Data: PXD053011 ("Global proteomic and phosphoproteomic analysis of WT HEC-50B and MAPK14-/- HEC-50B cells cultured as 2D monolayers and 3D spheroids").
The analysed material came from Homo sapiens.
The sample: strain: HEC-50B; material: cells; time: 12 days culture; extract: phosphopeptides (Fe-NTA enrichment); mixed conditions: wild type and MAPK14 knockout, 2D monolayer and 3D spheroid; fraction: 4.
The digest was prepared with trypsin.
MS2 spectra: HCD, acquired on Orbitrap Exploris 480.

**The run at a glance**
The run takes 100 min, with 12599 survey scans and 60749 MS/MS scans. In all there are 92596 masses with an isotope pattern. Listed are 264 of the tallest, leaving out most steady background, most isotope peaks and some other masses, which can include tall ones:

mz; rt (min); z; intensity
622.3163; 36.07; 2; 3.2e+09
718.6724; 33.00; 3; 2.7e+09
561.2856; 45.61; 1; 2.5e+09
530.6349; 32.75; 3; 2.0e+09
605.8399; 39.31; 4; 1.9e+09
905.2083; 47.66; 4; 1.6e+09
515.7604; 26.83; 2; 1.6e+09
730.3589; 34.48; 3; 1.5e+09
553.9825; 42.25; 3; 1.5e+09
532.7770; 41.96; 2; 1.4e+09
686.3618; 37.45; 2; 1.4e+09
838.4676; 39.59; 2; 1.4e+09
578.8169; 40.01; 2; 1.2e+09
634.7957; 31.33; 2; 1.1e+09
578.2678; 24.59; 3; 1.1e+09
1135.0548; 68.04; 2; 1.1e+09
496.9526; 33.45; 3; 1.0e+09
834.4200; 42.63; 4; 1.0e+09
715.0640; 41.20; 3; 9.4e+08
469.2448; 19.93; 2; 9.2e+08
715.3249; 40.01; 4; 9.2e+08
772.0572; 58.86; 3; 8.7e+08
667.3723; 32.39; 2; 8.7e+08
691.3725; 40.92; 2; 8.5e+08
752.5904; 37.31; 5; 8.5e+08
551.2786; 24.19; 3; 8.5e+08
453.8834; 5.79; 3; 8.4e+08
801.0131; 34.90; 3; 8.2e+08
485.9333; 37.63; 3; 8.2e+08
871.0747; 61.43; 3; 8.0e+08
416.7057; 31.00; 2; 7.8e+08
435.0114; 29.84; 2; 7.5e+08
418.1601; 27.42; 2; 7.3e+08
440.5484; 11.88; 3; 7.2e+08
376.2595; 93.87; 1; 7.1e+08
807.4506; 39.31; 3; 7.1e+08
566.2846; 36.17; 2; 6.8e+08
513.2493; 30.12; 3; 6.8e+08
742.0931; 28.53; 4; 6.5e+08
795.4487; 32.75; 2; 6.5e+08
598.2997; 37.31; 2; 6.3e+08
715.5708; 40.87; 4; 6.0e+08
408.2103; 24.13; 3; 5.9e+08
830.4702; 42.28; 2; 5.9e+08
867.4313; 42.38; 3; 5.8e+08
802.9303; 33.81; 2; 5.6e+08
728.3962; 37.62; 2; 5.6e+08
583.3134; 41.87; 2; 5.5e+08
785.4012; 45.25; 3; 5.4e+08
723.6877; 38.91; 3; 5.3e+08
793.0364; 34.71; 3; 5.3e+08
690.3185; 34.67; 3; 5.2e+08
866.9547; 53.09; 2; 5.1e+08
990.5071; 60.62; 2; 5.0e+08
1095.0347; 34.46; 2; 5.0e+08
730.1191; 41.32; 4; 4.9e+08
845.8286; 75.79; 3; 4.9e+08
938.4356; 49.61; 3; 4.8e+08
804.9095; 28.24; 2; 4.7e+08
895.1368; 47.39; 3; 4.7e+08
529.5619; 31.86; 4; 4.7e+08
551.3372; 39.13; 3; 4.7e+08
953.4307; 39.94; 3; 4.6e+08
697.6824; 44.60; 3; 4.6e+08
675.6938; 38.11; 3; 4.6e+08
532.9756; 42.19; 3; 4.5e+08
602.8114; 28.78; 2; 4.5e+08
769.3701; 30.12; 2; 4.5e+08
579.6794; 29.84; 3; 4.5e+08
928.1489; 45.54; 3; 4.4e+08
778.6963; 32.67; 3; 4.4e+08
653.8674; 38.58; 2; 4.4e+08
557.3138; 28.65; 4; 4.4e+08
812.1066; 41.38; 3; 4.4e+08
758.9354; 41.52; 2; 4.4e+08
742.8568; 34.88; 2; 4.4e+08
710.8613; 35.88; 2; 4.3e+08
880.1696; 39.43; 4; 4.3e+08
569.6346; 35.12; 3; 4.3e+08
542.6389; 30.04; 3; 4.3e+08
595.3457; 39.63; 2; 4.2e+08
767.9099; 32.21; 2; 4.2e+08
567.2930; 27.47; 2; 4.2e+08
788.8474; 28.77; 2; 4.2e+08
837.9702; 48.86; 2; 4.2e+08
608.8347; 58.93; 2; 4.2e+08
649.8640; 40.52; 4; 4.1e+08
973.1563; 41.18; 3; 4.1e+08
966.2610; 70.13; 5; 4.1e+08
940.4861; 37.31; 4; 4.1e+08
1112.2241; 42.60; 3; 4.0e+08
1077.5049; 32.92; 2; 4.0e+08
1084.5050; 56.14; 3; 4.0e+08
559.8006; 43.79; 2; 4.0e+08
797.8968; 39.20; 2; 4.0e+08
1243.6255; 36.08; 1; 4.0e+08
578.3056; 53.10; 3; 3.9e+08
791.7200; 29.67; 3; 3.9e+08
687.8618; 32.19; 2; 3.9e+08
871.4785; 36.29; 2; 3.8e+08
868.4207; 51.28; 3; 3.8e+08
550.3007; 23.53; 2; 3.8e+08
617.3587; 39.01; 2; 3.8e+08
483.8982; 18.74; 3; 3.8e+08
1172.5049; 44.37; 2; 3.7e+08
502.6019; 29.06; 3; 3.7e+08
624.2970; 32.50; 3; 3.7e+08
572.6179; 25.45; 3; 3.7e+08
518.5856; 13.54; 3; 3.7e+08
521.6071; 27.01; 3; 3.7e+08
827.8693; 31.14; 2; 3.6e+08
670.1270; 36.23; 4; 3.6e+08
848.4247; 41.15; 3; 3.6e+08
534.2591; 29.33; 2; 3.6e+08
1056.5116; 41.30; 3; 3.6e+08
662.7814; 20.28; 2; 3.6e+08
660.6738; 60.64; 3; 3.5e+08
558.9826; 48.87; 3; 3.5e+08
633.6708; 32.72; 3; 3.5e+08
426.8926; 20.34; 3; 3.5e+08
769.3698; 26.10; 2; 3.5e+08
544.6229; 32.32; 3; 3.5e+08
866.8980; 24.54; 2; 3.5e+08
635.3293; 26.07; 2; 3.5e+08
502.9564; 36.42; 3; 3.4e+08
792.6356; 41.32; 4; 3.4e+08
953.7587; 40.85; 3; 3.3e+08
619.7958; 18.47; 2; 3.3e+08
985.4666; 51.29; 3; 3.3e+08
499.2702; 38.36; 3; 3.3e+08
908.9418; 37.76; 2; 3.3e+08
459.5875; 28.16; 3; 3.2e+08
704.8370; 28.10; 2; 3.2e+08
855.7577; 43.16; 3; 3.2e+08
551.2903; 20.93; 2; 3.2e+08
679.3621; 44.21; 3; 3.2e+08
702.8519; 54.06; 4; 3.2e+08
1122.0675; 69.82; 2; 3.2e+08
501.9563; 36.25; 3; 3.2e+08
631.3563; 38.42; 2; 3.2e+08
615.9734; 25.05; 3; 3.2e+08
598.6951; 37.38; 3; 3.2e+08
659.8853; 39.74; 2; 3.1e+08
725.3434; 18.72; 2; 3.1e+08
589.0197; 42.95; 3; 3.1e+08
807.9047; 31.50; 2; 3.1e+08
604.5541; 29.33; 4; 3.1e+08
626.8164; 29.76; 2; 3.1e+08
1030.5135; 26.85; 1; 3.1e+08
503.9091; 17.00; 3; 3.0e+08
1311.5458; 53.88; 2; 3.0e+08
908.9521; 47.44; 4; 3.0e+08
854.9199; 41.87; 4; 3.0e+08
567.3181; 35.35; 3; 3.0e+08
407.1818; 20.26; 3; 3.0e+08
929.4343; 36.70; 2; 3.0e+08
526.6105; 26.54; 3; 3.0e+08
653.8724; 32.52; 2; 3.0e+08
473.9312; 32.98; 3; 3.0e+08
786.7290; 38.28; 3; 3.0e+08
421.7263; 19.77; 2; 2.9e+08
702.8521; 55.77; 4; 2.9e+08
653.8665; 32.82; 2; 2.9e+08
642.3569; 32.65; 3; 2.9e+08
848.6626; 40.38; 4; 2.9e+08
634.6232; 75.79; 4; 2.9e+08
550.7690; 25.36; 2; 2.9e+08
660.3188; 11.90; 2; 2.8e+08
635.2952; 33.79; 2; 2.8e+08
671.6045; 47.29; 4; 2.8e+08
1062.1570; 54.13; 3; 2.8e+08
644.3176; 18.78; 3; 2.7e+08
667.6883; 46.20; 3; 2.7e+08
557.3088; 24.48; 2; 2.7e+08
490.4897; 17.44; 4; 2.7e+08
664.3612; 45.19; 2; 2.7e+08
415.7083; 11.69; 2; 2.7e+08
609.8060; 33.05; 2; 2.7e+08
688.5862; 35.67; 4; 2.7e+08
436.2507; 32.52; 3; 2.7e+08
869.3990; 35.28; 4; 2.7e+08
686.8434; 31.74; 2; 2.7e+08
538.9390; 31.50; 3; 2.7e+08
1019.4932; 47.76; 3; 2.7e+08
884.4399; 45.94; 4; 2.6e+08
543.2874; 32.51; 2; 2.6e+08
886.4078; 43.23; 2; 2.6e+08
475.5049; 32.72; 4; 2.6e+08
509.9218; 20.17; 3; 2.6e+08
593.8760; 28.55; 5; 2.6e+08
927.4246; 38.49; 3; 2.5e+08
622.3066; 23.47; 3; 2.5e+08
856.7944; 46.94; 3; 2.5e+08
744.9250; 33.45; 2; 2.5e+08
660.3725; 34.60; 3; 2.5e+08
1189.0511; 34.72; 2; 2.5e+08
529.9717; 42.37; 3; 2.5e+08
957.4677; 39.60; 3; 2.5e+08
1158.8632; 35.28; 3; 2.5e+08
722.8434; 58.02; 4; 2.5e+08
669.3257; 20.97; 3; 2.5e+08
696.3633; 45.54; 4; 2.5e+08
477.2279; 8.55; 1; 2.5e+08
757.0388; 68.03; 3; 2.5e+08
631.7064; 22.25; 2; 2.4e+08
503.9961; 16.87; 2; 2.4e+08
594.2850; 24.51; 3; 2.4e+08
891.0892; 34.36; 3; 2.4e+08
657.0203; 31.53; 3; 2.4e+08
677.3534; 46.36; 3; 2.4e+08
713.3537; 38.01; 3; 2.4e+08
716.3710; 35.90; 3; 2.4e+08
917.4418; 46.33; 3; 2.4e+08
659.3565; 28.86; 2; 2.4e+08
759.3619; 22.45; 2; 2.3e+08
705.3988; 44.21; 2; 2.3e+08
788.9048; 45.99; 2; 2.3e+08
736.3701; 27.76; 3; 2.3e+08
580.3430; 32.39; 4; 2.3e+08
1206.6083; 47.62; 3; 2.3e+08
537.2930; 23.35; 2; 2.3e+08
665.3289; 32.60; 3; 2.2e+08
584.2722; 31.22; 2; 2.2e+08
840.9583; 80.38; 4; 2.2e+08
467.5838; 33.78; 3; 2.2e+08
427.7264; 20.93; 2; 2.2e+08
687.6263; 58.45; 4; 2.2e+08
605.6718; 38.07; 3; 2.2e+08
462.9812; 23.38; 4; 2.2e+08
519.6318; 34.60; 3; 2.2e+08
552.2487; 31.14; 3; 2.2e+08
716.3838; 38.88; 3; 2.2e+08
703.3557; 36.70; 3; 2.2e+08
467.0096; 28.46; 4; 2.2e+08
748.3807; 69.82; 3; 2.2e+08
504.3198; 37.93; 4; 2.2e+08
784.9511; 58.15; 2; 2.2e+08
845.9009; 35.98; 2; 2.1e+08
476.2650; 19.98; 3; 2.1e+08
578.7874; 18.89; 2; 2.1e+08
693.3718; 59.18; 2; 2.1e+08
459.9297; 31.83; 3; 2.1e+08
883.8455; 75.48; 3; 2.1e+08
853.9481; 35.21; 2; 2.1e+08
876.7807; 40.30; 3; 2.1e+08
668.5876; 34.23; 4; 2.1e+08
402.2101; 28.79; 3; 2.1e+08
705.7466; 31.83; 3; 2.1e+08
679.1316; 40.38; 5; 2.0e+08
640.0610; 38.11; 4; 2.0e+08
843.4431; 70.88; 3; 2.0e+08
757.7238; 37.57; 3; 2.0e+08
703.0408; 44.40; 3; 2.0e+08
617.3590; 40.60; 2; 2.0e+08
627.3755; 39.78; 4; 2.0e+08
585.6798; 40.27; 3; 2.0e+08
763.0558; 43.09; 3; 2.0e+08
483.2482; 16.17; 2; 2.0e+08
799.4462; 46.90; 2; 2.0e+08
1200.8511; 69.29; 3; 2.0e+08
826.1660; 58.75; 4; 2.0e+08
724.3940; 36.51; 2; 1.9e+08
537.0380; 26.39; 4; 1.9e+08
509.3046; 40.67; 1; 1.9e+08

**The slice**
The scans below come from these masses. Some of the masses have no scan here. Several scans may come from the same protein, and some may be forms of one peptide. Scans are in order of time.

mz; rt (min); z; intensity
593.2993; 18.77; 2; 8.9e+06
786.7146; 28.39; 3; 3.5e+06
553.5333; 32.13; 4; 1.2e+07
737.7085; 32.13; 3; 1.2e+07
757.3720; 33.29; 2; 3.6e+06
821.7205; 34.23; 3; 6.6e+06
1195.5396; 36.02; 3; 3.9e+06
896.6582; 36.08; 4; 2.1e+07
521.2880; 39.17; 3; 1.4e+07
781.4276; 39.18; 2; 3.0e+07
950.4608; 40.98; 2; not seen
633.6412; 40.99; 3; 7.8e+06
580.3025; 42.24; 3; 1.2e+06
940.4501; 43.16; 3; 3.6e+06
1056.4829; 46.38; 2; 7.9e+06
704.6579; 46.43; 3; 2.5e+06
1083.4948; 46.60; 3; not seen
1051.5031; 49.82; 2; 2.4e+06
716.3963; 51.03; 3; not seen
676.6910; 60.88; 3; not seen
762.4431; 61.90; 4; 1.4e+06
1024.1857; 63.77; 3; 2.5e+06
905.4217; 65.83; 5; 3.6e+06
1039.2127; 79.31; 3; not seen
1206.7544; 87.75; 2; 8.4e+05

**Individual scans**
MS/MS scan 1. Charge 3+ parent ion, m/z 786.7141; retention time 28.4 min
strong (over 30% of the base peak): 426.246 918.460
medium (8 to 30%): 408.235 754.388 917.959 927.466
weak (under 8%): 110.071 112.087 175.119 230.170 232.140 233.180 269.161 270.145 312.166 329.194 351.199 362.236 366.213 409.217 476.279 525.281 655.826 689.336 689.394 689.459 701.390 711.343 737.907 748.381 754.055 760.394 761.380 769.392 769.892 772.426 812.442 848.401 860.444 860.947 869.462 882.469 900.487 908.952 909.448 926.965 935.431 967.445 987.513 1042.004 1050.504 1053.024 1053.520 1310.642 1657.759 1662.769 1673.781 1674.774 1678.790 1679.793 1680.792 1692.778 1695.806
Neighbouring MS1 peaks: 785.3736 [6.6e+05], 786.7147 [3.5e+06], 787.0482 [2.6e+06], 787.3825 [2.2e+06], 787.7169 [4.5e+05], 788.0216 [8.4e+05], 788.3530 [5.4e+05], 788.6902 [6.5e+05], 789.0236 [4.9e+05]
Best candidate: (+304.21)-GGGPQAQSHGEARLS(+79.97)DPPGR
Assignment confidence: very high, 99%
Also possible: none close
Source protein: 7SK snRNA methylphosphate capping enzyme (MEPCE, Q7L2J0)
What each peak is: 110.071 = imm H; 112.087 = imm R-NH3; 175.119 = y1; 232.140 = y2; 312.166 = y3-NH3; 329.194 = y3; 362.236 = b1; 408.235 = y4-H2O; 409.217 = y4-NH3; 426.246 = y4; 476.279 = b3; 655.826 = b11++; 701.390 = b5; 754.055 = prec-H3PO4+++; 754.388 = prec-H3PO4+++ isotope; 760.394 = b13-H2O++; 769.392 = b13++; 769.892 = b13++ isotope; 772.426 = b6; 860.444 = b15-H3PO4++; 860.947 = b15-H3PO4++ isotope; 882.469 = b7-H2O; 900.487 = b7; 917.959 = b16-H3PO4++; 918.460 = b16-H3PO4++ isotope; 987.513 = b8; 1310.642 = b11; 1657.759 = y15

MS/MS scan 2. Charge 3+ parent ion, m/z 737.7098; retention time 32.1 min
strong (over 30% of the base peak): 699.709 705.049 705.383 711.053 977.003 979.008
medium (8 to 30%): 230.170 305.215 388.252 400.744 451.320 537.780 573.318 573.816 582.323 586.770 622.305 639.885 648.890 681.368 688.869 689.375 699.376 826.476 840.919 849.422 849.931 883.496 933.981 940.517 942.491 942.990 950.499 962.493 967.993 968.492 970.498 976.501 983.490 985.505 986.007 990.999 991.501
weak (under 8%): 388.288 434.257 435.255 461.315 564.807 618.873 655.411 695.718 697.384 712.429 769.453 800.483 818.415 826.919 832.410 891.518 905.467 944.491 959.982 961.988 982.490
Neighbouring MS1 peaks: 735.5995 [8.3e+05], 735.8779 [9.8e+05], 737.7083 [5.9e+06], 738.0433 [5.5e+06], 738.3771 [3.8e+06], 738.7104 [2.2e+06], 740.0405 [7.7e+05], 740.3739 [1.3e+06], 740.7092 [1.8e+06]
Best candidate: (+304.21)-RRNS(+79.97)C(+57.02)NVGGGGGGFK(+304.21)
Assignment confidence: very high, 99%
Also possible: none close
Source protein: 7SK snRNA methylphosphate capping enzyme (MEPCE, Q7L2J0)
What each peak is: 305.215 = intact tag; 400.744 = b4-H3PO4++; 451.320 = y1; 461.315 = b1; 537.780 = b6-H3PO4++; 586.770 = b6++; 655.411 = y3; 705.049 = prec-H3PO4+++; 705.383 = prec-H3PO4+++ isotope; 712.429 = y4; 769.453 = y5; 800.483 = b4-H3PO4; 826.476 = y6; 826.919 = y14-H3PO4++; 883.496 = y7; 940.517 = y8

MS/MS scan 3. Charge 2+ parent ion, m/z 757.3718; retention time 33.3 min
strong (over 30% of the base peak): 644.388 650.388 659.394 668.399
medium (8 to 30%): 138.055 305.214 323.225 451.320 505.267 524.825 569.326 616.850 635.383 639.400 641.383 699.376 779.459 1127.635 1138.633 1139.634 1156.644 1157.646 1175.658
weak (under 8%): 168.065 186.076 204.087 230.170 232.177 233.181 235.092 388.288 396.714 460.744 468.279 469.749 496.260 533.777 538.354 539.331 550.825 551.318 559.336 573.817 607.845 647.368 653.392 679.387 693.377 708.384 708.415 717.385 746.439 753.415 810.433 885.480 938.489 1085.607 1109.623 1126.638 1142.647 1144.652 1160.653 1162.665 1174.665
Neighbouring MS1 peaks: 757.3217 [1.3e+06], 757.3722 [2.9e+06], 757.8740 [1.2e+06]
Best candidate: (+304.21)-YTPSGQAGAAASE
Assignment confidence: moderate, 80%
Also possible: none close
Source protein: Fructose-bisphosphate aldolase A (ALDOA, P04075), if the peptide is right
What each peak is: 235.092 = y2; 305.214 = intact tag; 468.279 = b1; 551.318 = b2-H2O; 569.326 = b2; 753.415 = b4; 810.433 = b5; 938.489 = b6

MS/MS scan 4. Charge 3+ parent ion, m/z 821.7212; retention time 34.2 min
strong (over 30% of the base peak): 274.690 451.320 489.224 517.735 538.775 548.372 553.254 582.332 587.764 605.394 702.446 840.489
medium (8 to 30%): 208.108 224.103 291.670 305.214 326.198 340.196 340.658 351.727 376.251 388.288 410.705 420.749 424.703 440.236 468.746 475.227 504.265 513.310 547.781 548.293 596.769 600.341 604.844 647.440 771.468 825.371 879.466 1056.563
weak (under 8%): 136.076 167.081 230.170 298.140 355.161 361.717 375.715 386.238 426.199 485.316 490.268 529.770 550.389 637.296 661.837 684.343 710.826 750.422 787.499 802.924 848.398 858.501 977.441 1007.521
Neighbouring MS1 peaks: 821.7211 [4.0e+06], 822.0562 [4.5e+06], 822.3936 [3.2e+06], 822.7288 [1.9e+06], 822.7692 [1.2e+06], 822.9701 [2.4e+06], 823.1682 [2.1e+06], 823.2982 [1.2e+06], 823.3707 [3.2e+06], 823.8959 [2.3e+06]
Best candidate: (+304.21)-AHS(+79.97)PAEGASVESSS(+79.97)PGPK(+304.21)
Assignment confidence: high, 95%
Also possible: none close
Source protein: Folliculin (FLCN, Q8NFG4)
What each peak is: 274.690 = y2++; 291.670 = b3-H3PO4++; 298.140 = int. PAE; 305.214 = intact tag; 340.196 = b4-H3PO4++; 340.658 = b3++; 351.727 = y4++; 355.161 = int. PAEG; 375.715 = b5-H3PO4++; 376.251 = b1; 386.238 = y5-H3PO4++; 424.703 = b5++; 426.199 = int. PAEGA; 440.236 = b6-H3PO4++; 451.320 = y1; 468.746 = b7-H3PO4++; 485.316 = a2; 489.224 = b6++; 504.265 = b8-H3PO4++; 513.310 = b2; 517.735 = b7++; 547.781 = b9-H3PO4++; 548.372 = y2; 553.254 = b8++; 582.332 = b3-H3PO4; 587.764 = b9-H2O++; 596.769 = b9++; 605.394 = y3; 637.296 = b10-H2O++; 661.837 = b11-H3PO4++; 702.446 = y4; 710.826 = b11++; 750.422 = b5-H3PO4; 771.468 = y5-H3PO4; 848.398 = b5; 858.501 = y6-H3PO4; 879.466 = b6-H3PO4; 977.441 = b6; 1007.521 = b8-H3PO4

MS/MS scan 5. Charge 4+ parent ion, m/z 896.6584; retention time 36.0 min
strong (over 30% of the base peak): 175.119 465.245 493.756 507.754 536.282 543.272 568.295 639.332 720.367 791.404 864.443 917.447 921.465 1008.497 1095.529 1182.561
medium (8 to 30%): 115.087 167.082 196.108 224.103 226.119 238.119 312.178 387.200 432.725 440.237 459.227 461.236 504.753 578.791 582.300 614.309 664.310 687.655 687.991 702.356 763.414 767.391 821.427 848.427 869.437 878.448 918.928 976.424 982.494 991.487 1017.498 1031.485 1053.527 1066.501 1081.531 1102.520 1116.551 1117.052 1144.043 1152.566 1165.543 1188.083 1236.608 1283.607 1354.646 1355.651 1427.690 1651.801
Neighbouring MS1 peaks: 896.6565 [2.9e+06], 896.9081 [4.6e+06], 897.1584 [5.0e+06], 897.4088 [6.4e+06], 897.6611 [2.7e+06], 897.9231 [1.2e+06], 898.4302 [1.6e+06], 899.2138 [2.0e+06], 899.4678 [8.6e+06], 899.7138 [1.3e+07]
Best candidate: (+304.21)-C(+57.02)APSAGS(+79.97)PAAAVGRES(+79.97)PGAAATSSSGPQAQQHR
Assignment confidence: very high, 98%
Also possible: none close
Source protein: 7SK snRNA methylphosphate capping enzyme (MEPCE, Q7L2J0)
What each peak is: 175.119 = y1; 226.119 = int. PQ; 312.178 = y2; 432.725 = y7++; 440.237 = y3; 461.236 = y8++; 465.245 = b1; 504.753 = y9++; 536.282 = b2; 568.295 = y4; 639.332 = y5; 702.356 = b4-H2O; 720.367 = b4; 763.414 = a5; 767.391 = y6; 791.404 = b5; 848.427 = b6; 864.443 = y7; 917.447 = b7-H3PO4; 921.465 = y8; 1008.497 = y9; 1031.485 = y21-H3PO4++; 1066.501 = b20-H3PO4++; 1095.529 = y10; 1116.551 = y23-H3PO4++; 1117.052 = y23-H3PO4++ isotope; 1165.543 = y23++; 1182.561 = y11; 1283.607 = y12; 1354.646 = y13; 1355.651 = y13 isotope

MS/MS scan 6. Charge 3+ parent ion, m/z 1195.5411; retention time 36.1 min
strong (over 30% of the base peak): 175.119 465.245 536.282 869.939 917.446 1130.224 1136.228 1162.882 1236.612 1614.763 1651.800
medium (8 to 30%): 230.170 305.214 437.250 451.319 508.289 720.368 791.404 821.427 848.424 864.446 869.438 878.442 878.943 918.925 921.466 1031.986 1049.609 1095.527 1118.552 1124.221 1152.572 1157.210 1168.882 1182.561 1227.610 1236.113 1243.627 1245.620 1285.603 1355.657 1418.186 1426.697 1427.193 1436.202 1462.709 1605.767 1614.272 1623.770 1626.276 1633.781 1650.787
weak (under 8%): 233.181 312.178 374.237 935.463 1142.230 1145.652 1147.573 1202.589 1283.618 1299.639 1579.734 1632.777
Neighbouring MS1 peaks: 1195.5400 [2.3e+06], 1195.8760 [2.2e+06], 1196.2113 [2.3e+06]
Best candidate: (+304.21)-C(+57.02)APSAGS(+79.97)PAAAVGRES(+79.97)PGAAATSSSGPQAQQHR selected as M+1
Assignment confidence: moderate, 80%
Also possible: none close
Source protein: 7SK snRNA methylphosphate capping enzyme (MEPCE, Q7L2J0), if the peptide is right
What each peak is: 175.119 = y1; 305.214 = intact tag; 312.178 = y2; 437.250 = a1; 465.245 = b1; 508.289 = a2; 536.282 = b2; 720.368 = b4; 791.404 = b5; 848.424 = b6; 864.446 = y7; 917.446 = b7-H3PO4; 921.466 = y8; 1095.527 = y10; 1182.561 = y11; 1227.610 = b11-H3PO4; 1236.113 = y26-H3PO4++; 1236.612 = y26-H3PO4++ isotope; 1283.618 = y12; 1632.777 = y17-H2O; 1633.781 = y17-NH3; 1650.787 = y17; 1651.800 = y17 isotope

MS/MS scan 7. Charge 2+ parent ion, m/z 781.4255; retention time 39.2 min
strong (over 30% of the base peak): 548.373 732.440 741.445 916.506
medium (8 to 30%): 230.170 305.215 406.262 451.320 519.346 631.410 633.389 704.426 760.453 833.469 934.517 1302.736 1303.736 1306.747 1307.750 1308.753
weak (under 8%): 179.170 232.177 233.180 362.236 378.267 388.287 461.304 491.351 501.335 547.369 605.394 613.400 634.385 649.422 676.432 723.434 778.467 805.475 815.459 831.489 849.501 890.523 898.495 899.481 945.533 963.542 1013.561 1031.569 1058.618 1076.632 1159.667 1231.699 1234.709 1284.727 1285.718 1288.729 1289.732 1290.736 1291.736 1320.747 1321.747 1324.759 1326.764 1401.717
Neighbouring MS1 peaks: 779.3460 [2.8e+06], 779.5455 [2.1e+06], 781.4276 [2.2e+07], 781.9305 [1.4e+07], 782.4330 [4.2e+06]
Best candidate: (+304.21)-TLNAET(+79.97)PK(+304.21)
Assignment confidence: very high, 99%
Also possible: none close
Source protein: 7SK snRNA methylphosphate capping enzyme (MEPCE, Q7L2J0)
What each peak is: 305.215 = intact tag; 378.267 = a1; 406.262 = b1; 451.320 = y1; 491.351 = a2; 501.335 = b2-H2O; 519.346 = b2; 548.373 = y2; 605.394 = a3; 631.410 = y3-H3PO4; 633.389 = b3; 676.432 = a4; 704.426 = b4; 732.440 = prec-H3PO4++; 760.453 = y4-H3PO4; 805.475 = a5; 815.459 = b5-H2O; 831.489 = y5-H3PO4; 833.469 = b5; 916.506 = b6-H3PO4; 945.533 = y6-H3PO4; 1013.561 = b7-H3PO4; 1058.618 = y7-H3PO4

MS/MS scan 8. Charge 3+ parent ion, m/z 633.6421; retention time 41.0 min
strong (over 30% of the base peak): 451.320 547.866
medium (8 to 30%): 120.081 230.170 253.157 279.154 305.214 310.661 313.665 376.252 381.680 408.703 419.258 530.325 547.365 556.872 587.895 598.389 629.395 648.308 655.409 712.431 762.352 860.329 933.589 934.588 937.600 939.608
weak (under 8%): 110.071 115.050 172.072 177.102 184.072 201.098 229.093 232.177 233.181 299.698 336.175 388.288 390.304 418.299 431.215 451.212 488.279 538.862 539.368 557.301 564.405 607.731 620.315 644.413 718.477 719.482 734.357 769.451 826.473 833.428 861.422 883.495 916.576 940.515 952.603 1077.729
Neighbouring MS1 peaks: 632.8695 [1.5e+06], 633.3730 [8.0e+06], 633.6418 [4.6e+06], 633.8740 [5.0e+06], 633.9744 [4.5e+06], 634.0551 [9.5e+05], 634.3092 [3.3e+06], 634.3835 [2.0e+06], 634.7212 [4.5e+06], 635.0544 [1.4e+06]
Compared with scan 2, the neutral mass is about 312.20 Da lighter. Shared peaks include that scan's y1, y3, y4, y5, y6, y7 and y8.
Best candidate: (+304.21)-NS(+79.97)C(+57.02)NVGGGGGGFK(+304.21)
Assignment confidence: very high, 99%
Also possible: none close
Source protein: 7SK snRNA methylphosphate capping enzyme (MEPCE, Q7L2J0)
What each peak is: 120.081 = imm F; 172.072 = int. GGG; 229.093 = int. GGGG; 299.698 = y2++; 305.214 = intact tag; 419.258 = b1; 451.320 = y1; 488.279 = b2-H3PO4; 598.389 = y2; 648.308 = b3-H3PO4; 655.409 = y3; 712.431 = y4; 762.352 = b4-H3PO4; 769.451 = y5; 826.473 = y6; 860.329 = b4; 861.422 = b5-H3PO4; 883.495 = y7; 940.515 = y8

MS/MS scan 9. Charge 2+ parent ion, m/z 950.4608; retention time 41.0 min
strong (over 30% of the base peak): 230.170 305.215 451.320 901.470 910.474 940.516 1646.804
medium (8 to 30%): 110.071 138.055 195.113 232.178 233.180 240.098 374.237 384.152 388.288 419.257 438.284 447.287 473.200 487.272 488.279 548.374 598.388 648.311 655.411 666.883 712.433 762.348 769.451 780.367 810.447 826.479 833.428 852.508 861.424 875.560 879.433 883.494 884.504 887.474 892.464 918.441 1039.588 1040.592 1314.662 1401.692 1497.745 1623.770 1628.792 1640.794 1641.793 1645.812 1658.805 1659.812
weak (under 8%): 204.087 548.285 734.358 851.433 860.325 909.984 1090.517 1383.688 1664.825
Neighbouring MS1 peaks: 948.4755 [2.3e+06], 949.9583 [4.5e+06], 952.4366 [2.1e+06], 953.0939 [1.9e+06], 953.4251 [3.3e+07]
Best candidate: (+304.21)-NS(+79.97)C(+57.02)NVGGGGGGFK(+304.21) selected as M+1
Assignment confidence: very high, 99%
Also possible: none close
Source protein: 7SK snRNA methylphosphate capping enzyme (MEPCE, Q7L2J0)
What each peak is: 305.215 = intact tag; 419.257 = b1; 451.320 = y1; 488.279 = b2-H3PO4; 598.388 = y2; 648.311 = b3-H3PO4; 655.411 = y3; 712.433 = y4; 762.348 = b4-H3PO4; 769.451 = y5; 826.479 = y6; 860.325 = b4; 861.424 = b5-H3PO4; 883.494 = y7; 884.504 = y7 isotope; 918.441 = b6-H3PO4; 940.516 = y8; 1039.588 = y9; 1040.592 = y9 isotope

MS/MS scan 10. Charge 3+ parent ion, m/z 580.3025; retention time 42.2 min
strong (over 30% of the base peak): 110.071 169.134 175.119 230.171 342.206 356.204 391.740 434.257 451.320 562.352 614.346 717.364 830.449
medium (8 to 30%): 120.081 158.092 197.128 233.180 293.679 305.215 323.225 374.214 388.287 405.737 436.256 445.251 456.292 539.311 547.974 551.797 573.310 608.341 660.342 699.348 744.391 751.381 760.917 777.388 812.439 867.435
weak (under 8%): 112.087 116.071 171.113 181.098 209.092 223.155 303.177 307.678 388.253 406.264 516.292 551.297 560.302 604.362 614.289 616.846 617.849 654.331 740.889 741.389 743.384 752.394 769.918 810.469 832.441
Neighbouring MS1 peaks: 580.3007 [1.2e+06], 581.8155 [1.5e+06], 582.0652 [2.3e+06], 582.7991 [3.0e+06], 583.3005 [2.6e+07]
Best candidate: (+304.21)-EPT(+79.97)PVLGSGAAAAGR selected as M+1
Assignment confidence: very high, 99%
Also possible: none close
Source protein: Lamina-associated polypeptide 2, isoforms beta/gamma (TMPO, P42167)
What each peak is: 112.087 = imm R-NH3; 158.092 = y1-NH3; 175.119 = y1; 303.177 = y3; 305.215 = intact tag; 356.204 = y4-H2O; 374.214 = y4; 406.264 = a1; 434.257 = b1; 445.251 = y5; 516.292 = y6; 573.310 = y7; 614.346 = b3-H3PO4; 660.342 = y8; 699.348 = y9-H2O; 717.364 = y9; 810.469 = b5-H3PO4; 812.439 = y10-H2O; 830.449 = y10

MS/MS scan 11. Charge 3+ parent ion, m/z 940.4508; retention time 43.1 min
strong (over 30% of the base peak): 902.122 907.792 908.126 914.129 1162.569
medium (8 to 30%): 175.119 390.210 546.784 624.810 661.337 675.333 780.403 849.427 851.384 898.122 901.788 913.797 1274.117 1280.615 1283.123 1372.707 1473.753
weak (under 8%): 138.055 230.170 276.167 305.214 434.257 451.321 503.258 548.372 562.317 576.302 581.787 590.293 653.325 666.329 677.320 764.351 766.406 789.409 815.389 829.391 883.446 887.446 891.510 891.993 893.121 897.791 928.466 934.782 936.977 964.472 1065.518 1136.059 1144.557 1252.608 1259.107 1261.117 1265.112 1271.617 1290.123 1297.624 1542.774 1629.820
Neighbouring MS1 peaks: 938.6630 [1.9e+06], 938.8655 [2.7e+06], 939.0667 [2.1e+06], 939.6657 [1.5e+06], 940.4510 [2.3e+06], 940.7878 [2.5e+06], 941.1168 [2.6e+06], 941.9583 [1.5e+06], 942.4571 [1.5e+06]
Best candidate: (+304.21)-EQGTESRSS(+79.97)TPLPTISSSAENTR
Assignment confidence: moderate, 75%
Also possible: (+304.21)-EQGTESRS(+79.97)STPLPTISSSAENTR (very low, 20%)
Localization is not certain.
Source protein: Lamina-associated polypeptide 2, isoforms beta/gamma (TMPO, P42167)
What each peak is (top candidate): 175.119 = y1; 276.167 = y2; 305.214 = intact tag; 390.210 = y3; 434.257 = b1; 546.784 = b7++; 562.317 = b2; 581.787 = y11++; 590.293 = y5; 624.810 = b9-H3PO4++; 675.333 = b10-H3PO4++; 677.320 = y6; 764.351 = y7; 780.403 = b12-H3PO4++; 829.391 = b12++; 849.427 = b5; 851.384 = y8; 907.792 = prec-H3PO4+++; 908.126 = prec-H3PO4+++ isotope; 934.782 = prec-NH3+++; 936.977 = y18-H3PO4++; 964.472 = y9; 1065.518 = y10; 1144.557 = y11-H2O; 1162.569 = y11; 1274.117 = b22-H3PO4++; 1372.707 = y13; 1473.753 = y14; 1542.774 = y15-H3PO4; 1629.820 = y16-H3PO4

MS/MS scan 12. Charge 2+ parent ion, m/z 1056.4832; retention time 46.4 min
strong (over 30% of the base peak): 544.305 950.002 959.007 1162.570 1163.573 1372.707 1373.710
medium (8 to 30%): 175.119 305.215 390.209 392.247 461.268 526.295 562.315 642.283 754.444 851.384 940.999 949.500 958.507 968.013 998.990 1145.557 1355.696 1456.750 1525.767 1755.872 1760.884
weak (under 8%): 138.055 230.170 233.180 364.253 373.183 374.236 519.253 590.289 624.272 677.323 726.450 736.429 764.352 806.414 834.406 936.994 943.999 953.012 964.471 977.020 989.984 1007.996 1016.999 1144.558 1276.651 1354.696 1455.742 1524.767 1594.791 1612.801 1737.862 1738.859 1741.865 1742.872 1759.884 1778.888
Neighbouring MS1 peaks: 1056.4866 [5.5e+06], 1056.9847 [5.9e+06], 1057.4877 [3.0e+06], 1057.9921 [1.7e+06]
Best candidate: (+304.21)-SS(+79.97)T(+79.97)PLPTISSSAENTR
Assignment confidence: high, 95%
Also possible: (+304.21)-S(+79.97)ST(+79.97)PLPTISSSAENTR (very low, 5%)
Localization is not certain.
Source protein: Lamina-associated polypeptide 2, isoforms beta/gamma (TMPO, P42167)
What each peak is (top candidate): 175.119 = y1; 305.215 = intact tag; 364.253 = a1; 373.183 = y3-NH3; 390.209 = y3; 392.247 = b1; 461.268 = b2-H3PO4; 519.253 = y4; 590.289 = y5; 642.283 = b3-H3PO4; 677.323 = y6; 764.352 = y7; 851.384 = y8; 964.471 = y9; 1144.558 = y11-H2O; 1162.570 = y11; 1163.573 = y11 isotope; 1354.696 = y13-H2O; 1372.707 = y13; 1455.742 = y14-H3PO4

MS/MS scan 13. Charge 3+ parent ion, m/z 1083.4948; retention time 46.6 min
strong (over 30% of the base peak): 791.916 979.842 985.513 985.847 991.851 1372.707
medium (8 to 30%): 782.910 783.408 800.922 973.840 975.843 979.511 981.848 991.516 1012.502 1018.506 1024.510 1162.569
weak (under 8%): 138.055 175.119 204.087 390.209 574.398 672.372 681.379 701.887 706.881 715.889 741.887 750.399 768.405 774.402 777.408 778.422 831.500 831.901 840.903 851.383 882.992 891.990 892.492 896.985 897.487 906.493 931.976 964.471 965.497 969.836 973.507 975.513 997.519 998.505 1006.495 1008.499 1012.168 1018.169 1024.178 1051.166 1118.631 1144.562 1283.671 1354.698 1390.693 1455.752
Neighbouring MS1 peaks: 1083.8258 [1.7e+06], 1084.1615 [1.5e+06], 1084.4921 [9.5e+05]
Best candidate: (+304.21)-LREQGTES(+79.97)RSS(+79.97)T(+79.97)PLPTISSSAENTR
Assignment confidence: low, 40%
Also possible: (+304.21)-LREQGTESRS(+79.97)S(+79.97)T(+79.97)PLPTISSSAENTR (very low, 30%); (+304.21)-LREQGT(+79.97)ESRSS(+79.97)T(+79.97)PLPTISSSAENTR (very low, 15%); (+304.21)-LREQGTES(+79.97)RS(+79.97)ST(+79.97)PLPTISSSAENTR (very low, 5%)
Localization is not certain.
Source protein: Lamina-associated polypeptide 2, isoforms beta/gamma (TMPO, P42167)
What each peak is (top candidate): 175.119 = y1; 390.209 = y3; 574.398 = b2; 672.372 = b9-H3PO4++; 715.889 = b10-H3PO4++; 831.500 = b4; 851.383 = y8; 964.471 = y9; 1144.562 = y11-H2O; 1162.569 = y11; 1354.698 = y13-H2O; 1372.707 = y13; 1455.752 = y14-H3PO4

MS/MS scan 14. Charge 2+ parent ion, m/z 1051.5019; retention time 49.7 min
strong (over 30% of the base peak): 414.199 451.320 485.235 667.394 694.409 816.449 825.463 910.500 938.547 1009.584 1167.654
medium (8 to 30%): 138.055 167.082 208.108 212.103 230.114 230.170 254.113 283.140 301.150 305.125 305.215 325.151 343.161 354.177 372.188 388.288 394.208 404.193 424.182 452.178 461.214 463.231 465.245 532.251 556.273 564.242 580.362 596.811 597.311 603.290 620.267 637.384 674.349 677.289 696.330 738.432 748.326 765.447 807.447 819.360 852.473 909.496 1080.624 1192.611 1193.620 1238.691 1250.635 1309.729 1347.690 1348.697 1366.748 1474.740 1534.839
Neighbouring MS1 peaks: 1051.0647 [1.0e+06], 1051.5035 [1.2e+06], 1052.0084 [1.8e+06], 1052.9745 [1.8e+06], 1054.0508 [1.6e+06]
Best candidate: (+42.01)-SSSS(+79.97)PPAGAASAAISASEK(+304.21)
Assignment confidence: moderate, 65%
Also possible: (+42.01)-SS(+79.97)SSPPAGAASAAISASEK(+304.21) (very low, 15%); (+42.01)-SSS(+79.97)SPPAGAASAAISASEK(+304.21) (very low, 10%); (+42.01)-S(+79.97)SSSPPAGAASAAISASEK(+304.21) (very low, 5%)
Localization is not certain.
Source protein: Serine/threonine-protein phosphatase 2A 56 kDa regulatory subunit alpha isoform (PPP2R5A, Q15172)
What each peak is (top candidate): 212.103 = int. AAS-H2O; 230.114 = int. AAS; 301.150 = int. AASA; 305.215 = intact tag; 394.208 = int. PPAGA; 451.320 = y1; 465.245 = int. PPAGAA; 580.362 = y2; 667.394 = y3; 738.432 = y4; 807.447 = y5-H2O; 816.449 = y15++; 825.463 = y5; 938.547 = y6; 1009.584 = y7; 1080.624 = y8; 1167.654 = y9; 1238.691 = y10; 1309.729 = y11; 1366.748 = y12; 1534.839 = y14

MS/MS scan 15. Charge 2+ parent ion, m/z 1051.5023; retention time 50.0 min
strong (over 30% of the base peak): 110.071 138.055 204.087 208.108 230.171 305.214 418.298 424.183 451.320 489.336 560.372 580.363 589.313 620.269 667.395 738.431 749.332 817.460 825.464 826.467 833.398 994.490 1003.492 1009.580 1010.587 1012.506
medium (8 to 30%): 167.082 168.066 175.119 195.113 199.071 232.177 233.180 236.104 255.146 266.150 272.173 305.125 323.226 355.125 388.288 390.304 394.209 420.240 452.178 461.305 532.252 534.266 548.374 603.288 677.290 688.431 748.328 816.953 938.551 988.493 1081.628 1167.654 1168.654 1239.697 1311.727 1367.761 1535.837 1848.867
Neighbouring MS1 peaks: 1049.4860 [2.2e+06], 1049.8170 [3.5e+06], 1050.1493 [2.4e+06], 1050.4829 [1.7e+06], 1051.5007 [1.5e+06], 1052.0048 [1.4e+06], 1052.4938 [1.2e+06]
Best candidate: (+42.01)-SSSS(+79.97)PPAGAASAAISASEK(+304.21)
Assignment confidence: low, 55%
Also possible: (+42.01)-S(+79.97)SSSPPAGAASAAISASEK(+304.21) (very low, 15%); (+42.01)-SS(+79.97)SSPPAGAASAAISASEK(+304.21) (very low, 10%); (+42.01)-SSS(+79.97)SPPAGAASAAISASEK(+304.21) (very low, 10%)
Localization is not certain.
Source protein: Serine/threonine-protein phosphatase 2A 56 kDa regulatory subunit alpha isoform (PPP2R5A, Q15172)
What each peak is (top candidate): 199.071 = b2-H2O; 266.150 = int. PPA; 305.214 = intact tag; 394.209 = int. PPAGA; 451.320 = y1; 580.363 = y2; 667.395 = y3; 738.431 = y4; 825.464 = y5; 826.467 = y5 isotope; 938.551 = y6; 1009.580 = y7; 1010.587 = y7 isotope; 1167.654 = y9; 1168.654 = y9 isotope

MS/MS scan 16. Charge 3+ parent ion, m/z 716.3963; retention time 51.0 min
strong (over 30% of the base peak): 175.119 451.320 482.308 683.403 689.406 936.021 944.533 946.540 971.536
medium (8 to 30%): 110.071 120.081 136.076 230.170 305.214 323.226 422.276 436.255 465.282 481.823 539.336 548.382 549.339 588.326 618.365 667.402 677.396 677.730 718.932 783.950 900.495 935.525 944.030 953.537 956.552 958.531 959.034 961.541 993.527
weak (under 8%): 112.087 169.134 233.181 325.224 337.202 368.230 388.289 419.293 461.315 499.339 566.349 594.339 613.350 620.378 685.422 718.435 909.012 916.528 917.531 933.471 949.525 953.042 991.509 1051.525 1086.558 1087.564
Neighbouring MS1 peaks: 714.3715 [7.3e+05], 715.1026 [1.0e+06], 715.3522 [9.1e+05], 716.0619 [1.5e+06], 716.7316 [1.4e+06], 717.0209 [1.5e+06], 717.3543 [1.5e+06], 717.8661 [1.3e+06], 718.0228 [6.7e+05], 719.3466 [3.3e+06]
Best candidate: (+304.21)-RK(+304.21)S(+79.97)DASSLMPPLR selected as M+1
Assignment confidence: very high, 99%
Also possible: none close
Source protein: DENN domain-containing protein 5A (DENND5A, Q6IQ26)
What each peak is: 112.087 = imm R-NH3; 175.119 = y1; 305.214 = intact tag; 368.230 = y3-NH3; 461.315 = b1; 465.282 = y4-NH3; 481.823 = b3-H3PO4++; 482.308 = y4; 539.336 = b4-H3PO4++; 588.326 = b4++; 613.350 = y5; 618.365 = b6-H3PO4++; 683.403 = prec-H3PO4+++; 718.435 = b8-H3PO4++; 718.932 = b8-H3PO4++ isotope; 783.950 = b9-H3PO4++; 900.495 = y8; 971.536 = y9; 1086.558 = y10; 1087.564 = y10 isotope

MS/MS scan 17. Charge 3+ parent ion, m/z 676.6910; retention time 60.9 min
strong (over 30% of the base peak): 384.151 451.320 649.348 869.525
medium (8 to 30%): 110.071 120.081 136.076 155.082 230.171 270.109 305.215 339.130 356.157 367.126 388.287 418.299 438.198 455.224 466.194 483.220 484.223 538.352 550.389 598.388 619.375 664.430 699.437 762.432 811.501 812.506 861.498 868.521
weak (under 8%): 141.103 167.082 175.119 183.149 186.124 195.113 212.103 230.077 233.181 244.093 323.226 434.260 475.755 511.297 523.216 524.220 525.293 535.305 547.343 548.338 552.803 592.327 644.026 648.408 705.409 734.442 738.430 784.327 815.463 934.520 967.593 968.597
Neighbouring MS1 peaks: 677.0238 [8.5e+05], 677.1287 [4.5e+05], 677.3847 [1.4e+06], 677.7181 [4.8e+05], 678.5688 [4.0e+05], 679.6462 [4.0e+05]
Best candidate: (+304.21)-TENLVDS(+79.97)SVTFK(+304.21)
Assignment confidence: low, 55%
Also possible: (+304.21)-TENLVDSS(+79.97)VTFK(+304.21) (low, 45%)
Localization is not certain.
Source protein: Vesicle-associated membrane protein 7 (VAMP7, P51809)
What each peak is (top candidate): 120.081 = imm F; 305.215 = intact tag; 451.320 = y1; 535.305 = b2; 598.388 = y2; 644.026 = prec-H3PO4+++; 649.348 = b3; 699.437 = y3; 734.442 = a4; 762.432 = b4; 861.498 = b5

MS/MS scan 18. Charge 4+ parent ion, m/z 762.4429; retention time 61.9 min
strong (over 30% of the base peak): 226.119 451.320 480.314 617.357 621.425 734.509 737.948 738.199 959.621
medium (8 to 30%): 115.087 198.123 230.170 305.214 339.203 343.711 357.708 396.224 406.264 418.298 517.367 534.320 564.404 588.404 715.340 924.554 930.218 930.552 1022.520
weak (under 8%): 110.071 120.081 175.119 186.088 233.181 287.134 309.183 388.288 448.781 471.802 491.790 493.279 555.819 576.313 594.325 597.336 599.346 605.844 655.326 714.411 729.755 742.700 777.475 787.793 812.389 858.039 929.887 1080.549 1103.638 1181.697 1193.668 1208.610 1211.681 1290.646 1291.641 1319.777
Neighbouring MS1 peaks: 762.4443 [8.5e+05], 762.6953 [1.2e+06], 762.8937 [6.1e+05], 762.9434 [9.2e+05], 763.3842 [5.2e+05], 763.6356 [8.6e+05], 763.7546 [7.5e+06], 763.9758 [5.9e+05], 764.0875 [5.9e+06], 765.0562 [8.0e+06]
Best candidate: (+304.21)-IVAPGK(+304.21)GILAADES(+79.97)TGSIAK(+304.21)R
Assignment confidence: low, 40%
Also possible: (+304.21)-IVAPGK(+304.21)GILAADESTGS(+79.97)IAK(+304.21)R (very low, 25%); (+304.21)-IVAPGK(+304.21)GILAADEST(+79.97)GSIAK(+304.21)R (very low, 20%)
Localization is not certain.
Source protein: Fructose-bisphosphate aldolase A (ALDOA, P04075)
What each peak is (top candidate): 175.119 = y1; 305.214 = intact tag; 418.298 = b1; 517.367 = b2; 588.404 = b3; 737.948 = prec-H3PO4++++; 738.199 = prec-H3PO4++++ isotope; 858.039 = b12++

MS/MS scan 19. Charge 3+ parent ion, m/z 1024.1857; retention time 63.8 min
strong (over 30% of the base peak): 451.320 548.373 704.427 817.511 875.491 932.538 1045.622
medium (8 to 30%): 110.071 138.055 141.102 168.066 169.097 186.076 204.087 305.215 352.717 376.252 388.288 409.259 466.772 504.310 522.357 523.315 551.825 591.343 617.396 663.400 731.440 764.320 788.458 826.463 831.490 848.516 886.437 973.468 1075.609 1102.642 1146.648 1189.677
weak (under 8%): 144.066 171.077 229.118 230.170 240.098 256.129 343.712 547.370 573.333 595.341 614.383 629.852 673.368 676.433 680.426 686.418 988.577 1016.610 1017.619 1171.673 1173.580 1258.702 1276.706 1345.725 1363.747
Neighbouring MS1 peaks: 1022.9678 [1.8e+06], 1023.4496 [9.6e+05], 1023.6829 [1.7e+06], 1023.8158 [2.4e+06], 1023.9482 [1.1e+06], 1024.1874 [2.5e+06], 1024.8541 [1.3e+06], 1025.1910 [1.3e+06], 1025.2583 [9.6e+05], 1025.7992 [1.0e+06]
Best candidate: (+304.21)-AQSLIDLGSSSSTSSTASLSGNS(+79.97)PK(+304.21)
Assignment confidence: very high, 99%
Also possible: none close
Source protein: Intersectin-2 (ITSN2, Q9NZM3)
What each peak is: 229.118 = int. ID; 305.215 = intact tag; 376.252 = b1; 451.320 = y1; 504.310 = b2; 548.373 = y2; 573.333 = b3-H2O; 591.343 = b3; 617.396 = y3-H3PO4; 676.433 = a4; 686.418 = b4-H2O; 704.427 = b4; 731.440 = y4-H3PO4; 788.458 = y5-H3PO4; 817.511 = b5; 875.491 = y6-H3PO4; 886.437 = y5; 932.538 = b6; 973.468 = y6; 988.577 = y7-H3PO4; 1045.622 = b7; 1075.609 = y8-H3PO4; 1102.642 = b8; 1146.648 = y9-H3PO4; 1171.673 = b9-H2O; 1173.580 = y8; 1189.677 = b9; 1258.702 = b10-H2O; 1276.706 = b10; 1345.725 = b11-H2O; 1363.747 = b11

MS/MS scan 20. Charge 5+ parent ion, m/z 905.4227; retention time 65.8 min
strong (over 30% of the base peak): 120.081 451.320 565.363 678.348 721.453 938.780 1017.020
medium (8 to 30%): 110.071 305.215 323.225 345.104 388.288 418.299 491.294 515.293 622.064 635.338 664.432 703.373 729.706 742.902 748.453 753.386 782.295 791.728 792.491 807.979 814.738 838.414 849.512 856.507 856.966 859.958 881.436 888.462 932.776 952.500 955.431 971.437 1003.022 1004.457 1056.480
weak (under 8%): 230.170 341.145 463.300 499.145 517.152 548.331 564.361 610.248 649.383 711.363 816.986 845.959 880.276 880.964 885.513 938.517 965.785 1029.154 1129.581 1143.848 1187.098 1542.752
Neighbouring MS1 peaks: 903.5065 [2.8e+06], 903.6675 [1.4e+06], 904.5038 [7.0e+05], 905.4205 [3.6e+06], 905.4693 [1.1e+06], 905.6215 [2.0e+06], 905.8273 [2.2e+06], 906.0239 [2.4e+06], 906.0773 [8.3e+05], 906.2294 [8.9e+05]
Best candidate: (+304.21)-WPDVARPPFNPHGGAEPGADS(+79.97)AEGDVGDGDGDFGAGVNK(+304.21)
Assignment confidence: very high, 99%
Also possible: none close
Source protein: Matrix metalloproteinase-15 (MMP15, P51511)
What each peak is: 110.071 = imm H; 120.081 = imm F; 305.215 = intact tag; 341.145 = int. PGAD; 345.104 = int. GDGD; 451.320 = y1; 463.300 = a1; 491.294 = b1; 515.293 = b6++; 548.331 = y2-NH3; 565.363 = y2; 635.338 = b15+++; 664.432 = y3; 678.348 = b16+++; 703.373 = b3; 721.453 = y4; 729.706 = b18+++; 742.902 = b10++; 753.386 = b19+++; 791.728 = b20+++; 792.491 = y5; 849.512 = y6; 859.958 = b12++; 888.462 = b13++; 952.500 = b15++; 971.437 = b25+++; 1004.457 = b26+++; 1017.020 = b16++; 1129.581 = b19++; 1187.098 = b20++

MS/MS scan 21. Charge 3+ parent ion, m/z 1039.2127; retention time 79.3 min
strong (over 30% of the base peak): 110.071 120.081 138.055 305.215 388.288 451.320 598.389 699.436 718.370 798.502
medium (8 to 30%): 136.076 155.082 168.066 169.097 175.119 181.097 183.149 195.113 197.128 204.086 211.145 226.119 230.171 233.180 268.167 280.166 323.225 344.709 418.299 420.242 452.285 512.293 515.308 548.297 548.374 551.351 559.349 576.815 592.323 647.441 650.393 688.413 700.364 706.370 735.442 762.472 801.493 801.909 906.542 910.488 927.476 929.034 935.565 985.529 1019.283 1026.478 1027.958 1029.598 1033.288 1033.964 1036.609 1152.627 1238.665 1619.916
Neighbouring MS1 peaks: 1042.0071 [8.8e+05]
Best candidate: (+304.21)-DQST(+79.97)PIIEVEGPLLSDTHVTFK(+304.21) selected as M+1
Assignment confidence: moderate, 80%
Also possible: (+304.21)-DQS(+79.97)TPIIEVEGPLLSDTHVTFK(+304.21) selected as M+1 (very low, 20%)
Localization is not certain.
Source protein: Nuclear receptor subfamily 2 group C member 2 (NR2C2, P49116)
What each peak is (top candidate): 110.071 = imm H; 120.081 = imm F; 268.167 = int. GPL; 305.215 = intact tag; 420.242 = b1; 451.320 = y1; 548.297 = b2; 598.389 = y2; 699.436 = y3; 718.370 = b4-H3PO4; 798.502 = y4; 935.565 = y5; 1026.478 = b6; 1036.609 = y6; 1238.665 = y8

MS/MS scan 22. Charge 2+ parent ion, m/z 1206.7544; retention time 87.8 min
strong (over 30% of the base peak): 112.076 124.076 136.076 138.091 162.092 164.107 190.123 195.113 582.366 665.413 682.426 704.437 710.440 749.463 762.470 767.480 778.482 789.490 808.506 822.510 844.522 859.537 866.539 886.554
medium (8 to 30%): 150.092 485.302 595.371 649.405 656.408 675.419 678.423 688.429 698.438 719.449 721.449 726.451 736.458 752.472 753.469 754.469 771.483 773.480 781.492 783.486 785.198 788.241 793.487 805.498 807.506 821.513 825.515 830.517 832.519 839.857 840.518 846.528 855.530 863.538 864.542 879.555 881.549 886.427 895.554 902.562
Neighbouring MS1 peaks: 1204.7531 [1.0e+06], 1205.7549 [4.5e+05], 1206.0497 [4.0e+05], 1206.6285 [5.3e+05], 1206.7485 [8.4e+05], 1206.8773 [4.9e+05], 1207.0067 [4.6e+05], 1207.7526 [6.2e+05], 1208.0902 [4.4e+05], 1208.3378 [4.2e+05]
Best candidate: not identified

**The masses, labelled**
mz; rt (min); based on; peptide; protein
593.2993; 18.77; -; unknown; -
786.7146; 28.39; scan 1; (+304.21)-GGGPQAQSHGEARLS(+79.97)DPPGR; MEPCE
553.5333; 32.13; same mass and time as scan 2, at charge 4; (+304.21)-RRNS(+79.97)C(+57.02)NVGGGGGGFK(+304.21); MEPCE
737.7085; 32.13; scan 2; (+304.21)-RRNS(+79.97)C(+57.02)NVGGGGGGFK(+304.21); MEPCE
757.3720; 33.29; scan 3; (+304.21)-YTPSGQAGAAASE (uncertain); ALDOA, if the peptide is right
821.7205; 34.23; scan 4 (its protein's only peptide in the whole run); (+304.21)-AHS(+79.97)PAEGASVESSS(+79.97)PGPK(+304.21); FLCN (rests on one peptide)
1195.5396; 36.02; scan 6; (+304.21)-C(+57.02)APSAGS(+79.97)PAAAVGRES(+79.97)PGAAATSSSGPQAQQHR selected as M+1 (uncertain); MEPCE, if the peptide is right
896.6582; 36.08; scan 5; (+304.21)-C(+57.02)APSAGS(+79.97)PAAAVGRES(+79.97)PGAAATSSSGPQAQQHR; MEPCE
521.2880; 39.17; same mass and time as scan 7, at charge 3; (+304.21)-TLNAET(+79.97)PK(+304.21); MEPCE
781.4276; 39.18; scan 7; (+304.21)-TLNAET(+79.97)PK(+304.21); MEPCE
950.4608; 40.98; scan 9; (+304.21)-NS(+79.97)C(+57.02)NVGGGGGGFK(+304.21) selected as M+1; MEPCE
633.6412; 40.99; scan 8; (+304.21)-NS(+79.97)C(+57.02)NVGGGGGGFK(+304.21); MEPCE
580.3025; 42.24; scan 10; (+304.21)-EPT(+79.97)PVLGSGAAAAGR selected as M+1; TMPO
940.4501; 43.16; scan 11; (+304.21)-EQGTESRSS(+79.97)TPLPTISSSAENTR (site uncertain); TMPO
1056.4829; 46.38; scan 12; (+304.21)-SS(+79.97)T(+79.97)PLPTISSSAENTR (site uncertain); TMPO
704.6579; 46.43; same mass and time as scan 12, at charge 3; (+304.21)-SS(+79.97)T(+79.97)PLPTISSSAENTR (site uncertain); TMPO
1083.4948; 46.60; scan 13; (+304.21)-LREQGTES(+79.97)RSS(+79.97)T(+79.97)PLPTISSSAENTR (site uncertain); TMPO
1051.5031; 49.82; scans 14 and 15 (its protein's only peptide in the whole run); (+42.01)-SSSS(+79.97)PPAGAASAAISASEK(+304.21) (site uncertain); PPP2R5A (rests on one peptide)
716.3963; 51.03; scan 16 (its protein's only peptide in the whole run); (+304.21)-RK(+304.21)S(+79.97)DASSLMPPLR selected as M+1; DENND5A (rests on one peptide)
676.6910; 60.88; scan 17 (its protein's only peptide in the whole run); (+304.21)-TENLVDS(+79.97)SVTFK(+304.21) (site uncertain); VAMP7 (rests on one peptide)
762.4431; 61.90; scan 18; (+304.21)-IVAPGK(+304.21)GILAADES(+79.97)TGSIAK(+304.21)R (site uncertain); ALDOA
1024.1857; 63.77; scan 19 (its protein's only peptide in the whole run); (+304.21)-AQSLIDLGSSSSTSSTASLSGNS(+79.97)PK(+304.21); ITSN2 (rests on one peptide)
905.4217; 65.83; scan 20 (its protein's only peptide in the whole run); (+304.21)-WPDVARPPFNPHGGAEPGADS(+79.97)AEGDVGDGDGDFGAGVNK(+304.21); MMP15 (rests on one peptide)
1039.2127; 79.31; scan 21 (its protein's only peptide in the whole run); (+304.21)-DQST(+79.97)PIIEVEGPLLSDTHVTFK(+304.21) selected as M+1 (site uncertain); NR2C2 (rests on one peptide)
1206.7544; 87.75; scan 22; unknown; -

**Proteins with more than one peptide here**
- Scans 1, 2, 5, 7, 8 and 9: 5 peptides of 7SK snRNA methylphosphate capping enzyme (MEPCE, Q7L2J0). These scans cover residues 54-106, 149-163 and 208-215 of its 689 residues. Scan 6 may belong here too.
- Scans 10, 11, 12 and 13: 4 peptides of Lamina-associated polypeptide 2, isoforms beta/gamma (TMPO, P42167). These scans cover residues 72-86 and 149-173 of its 454 residues.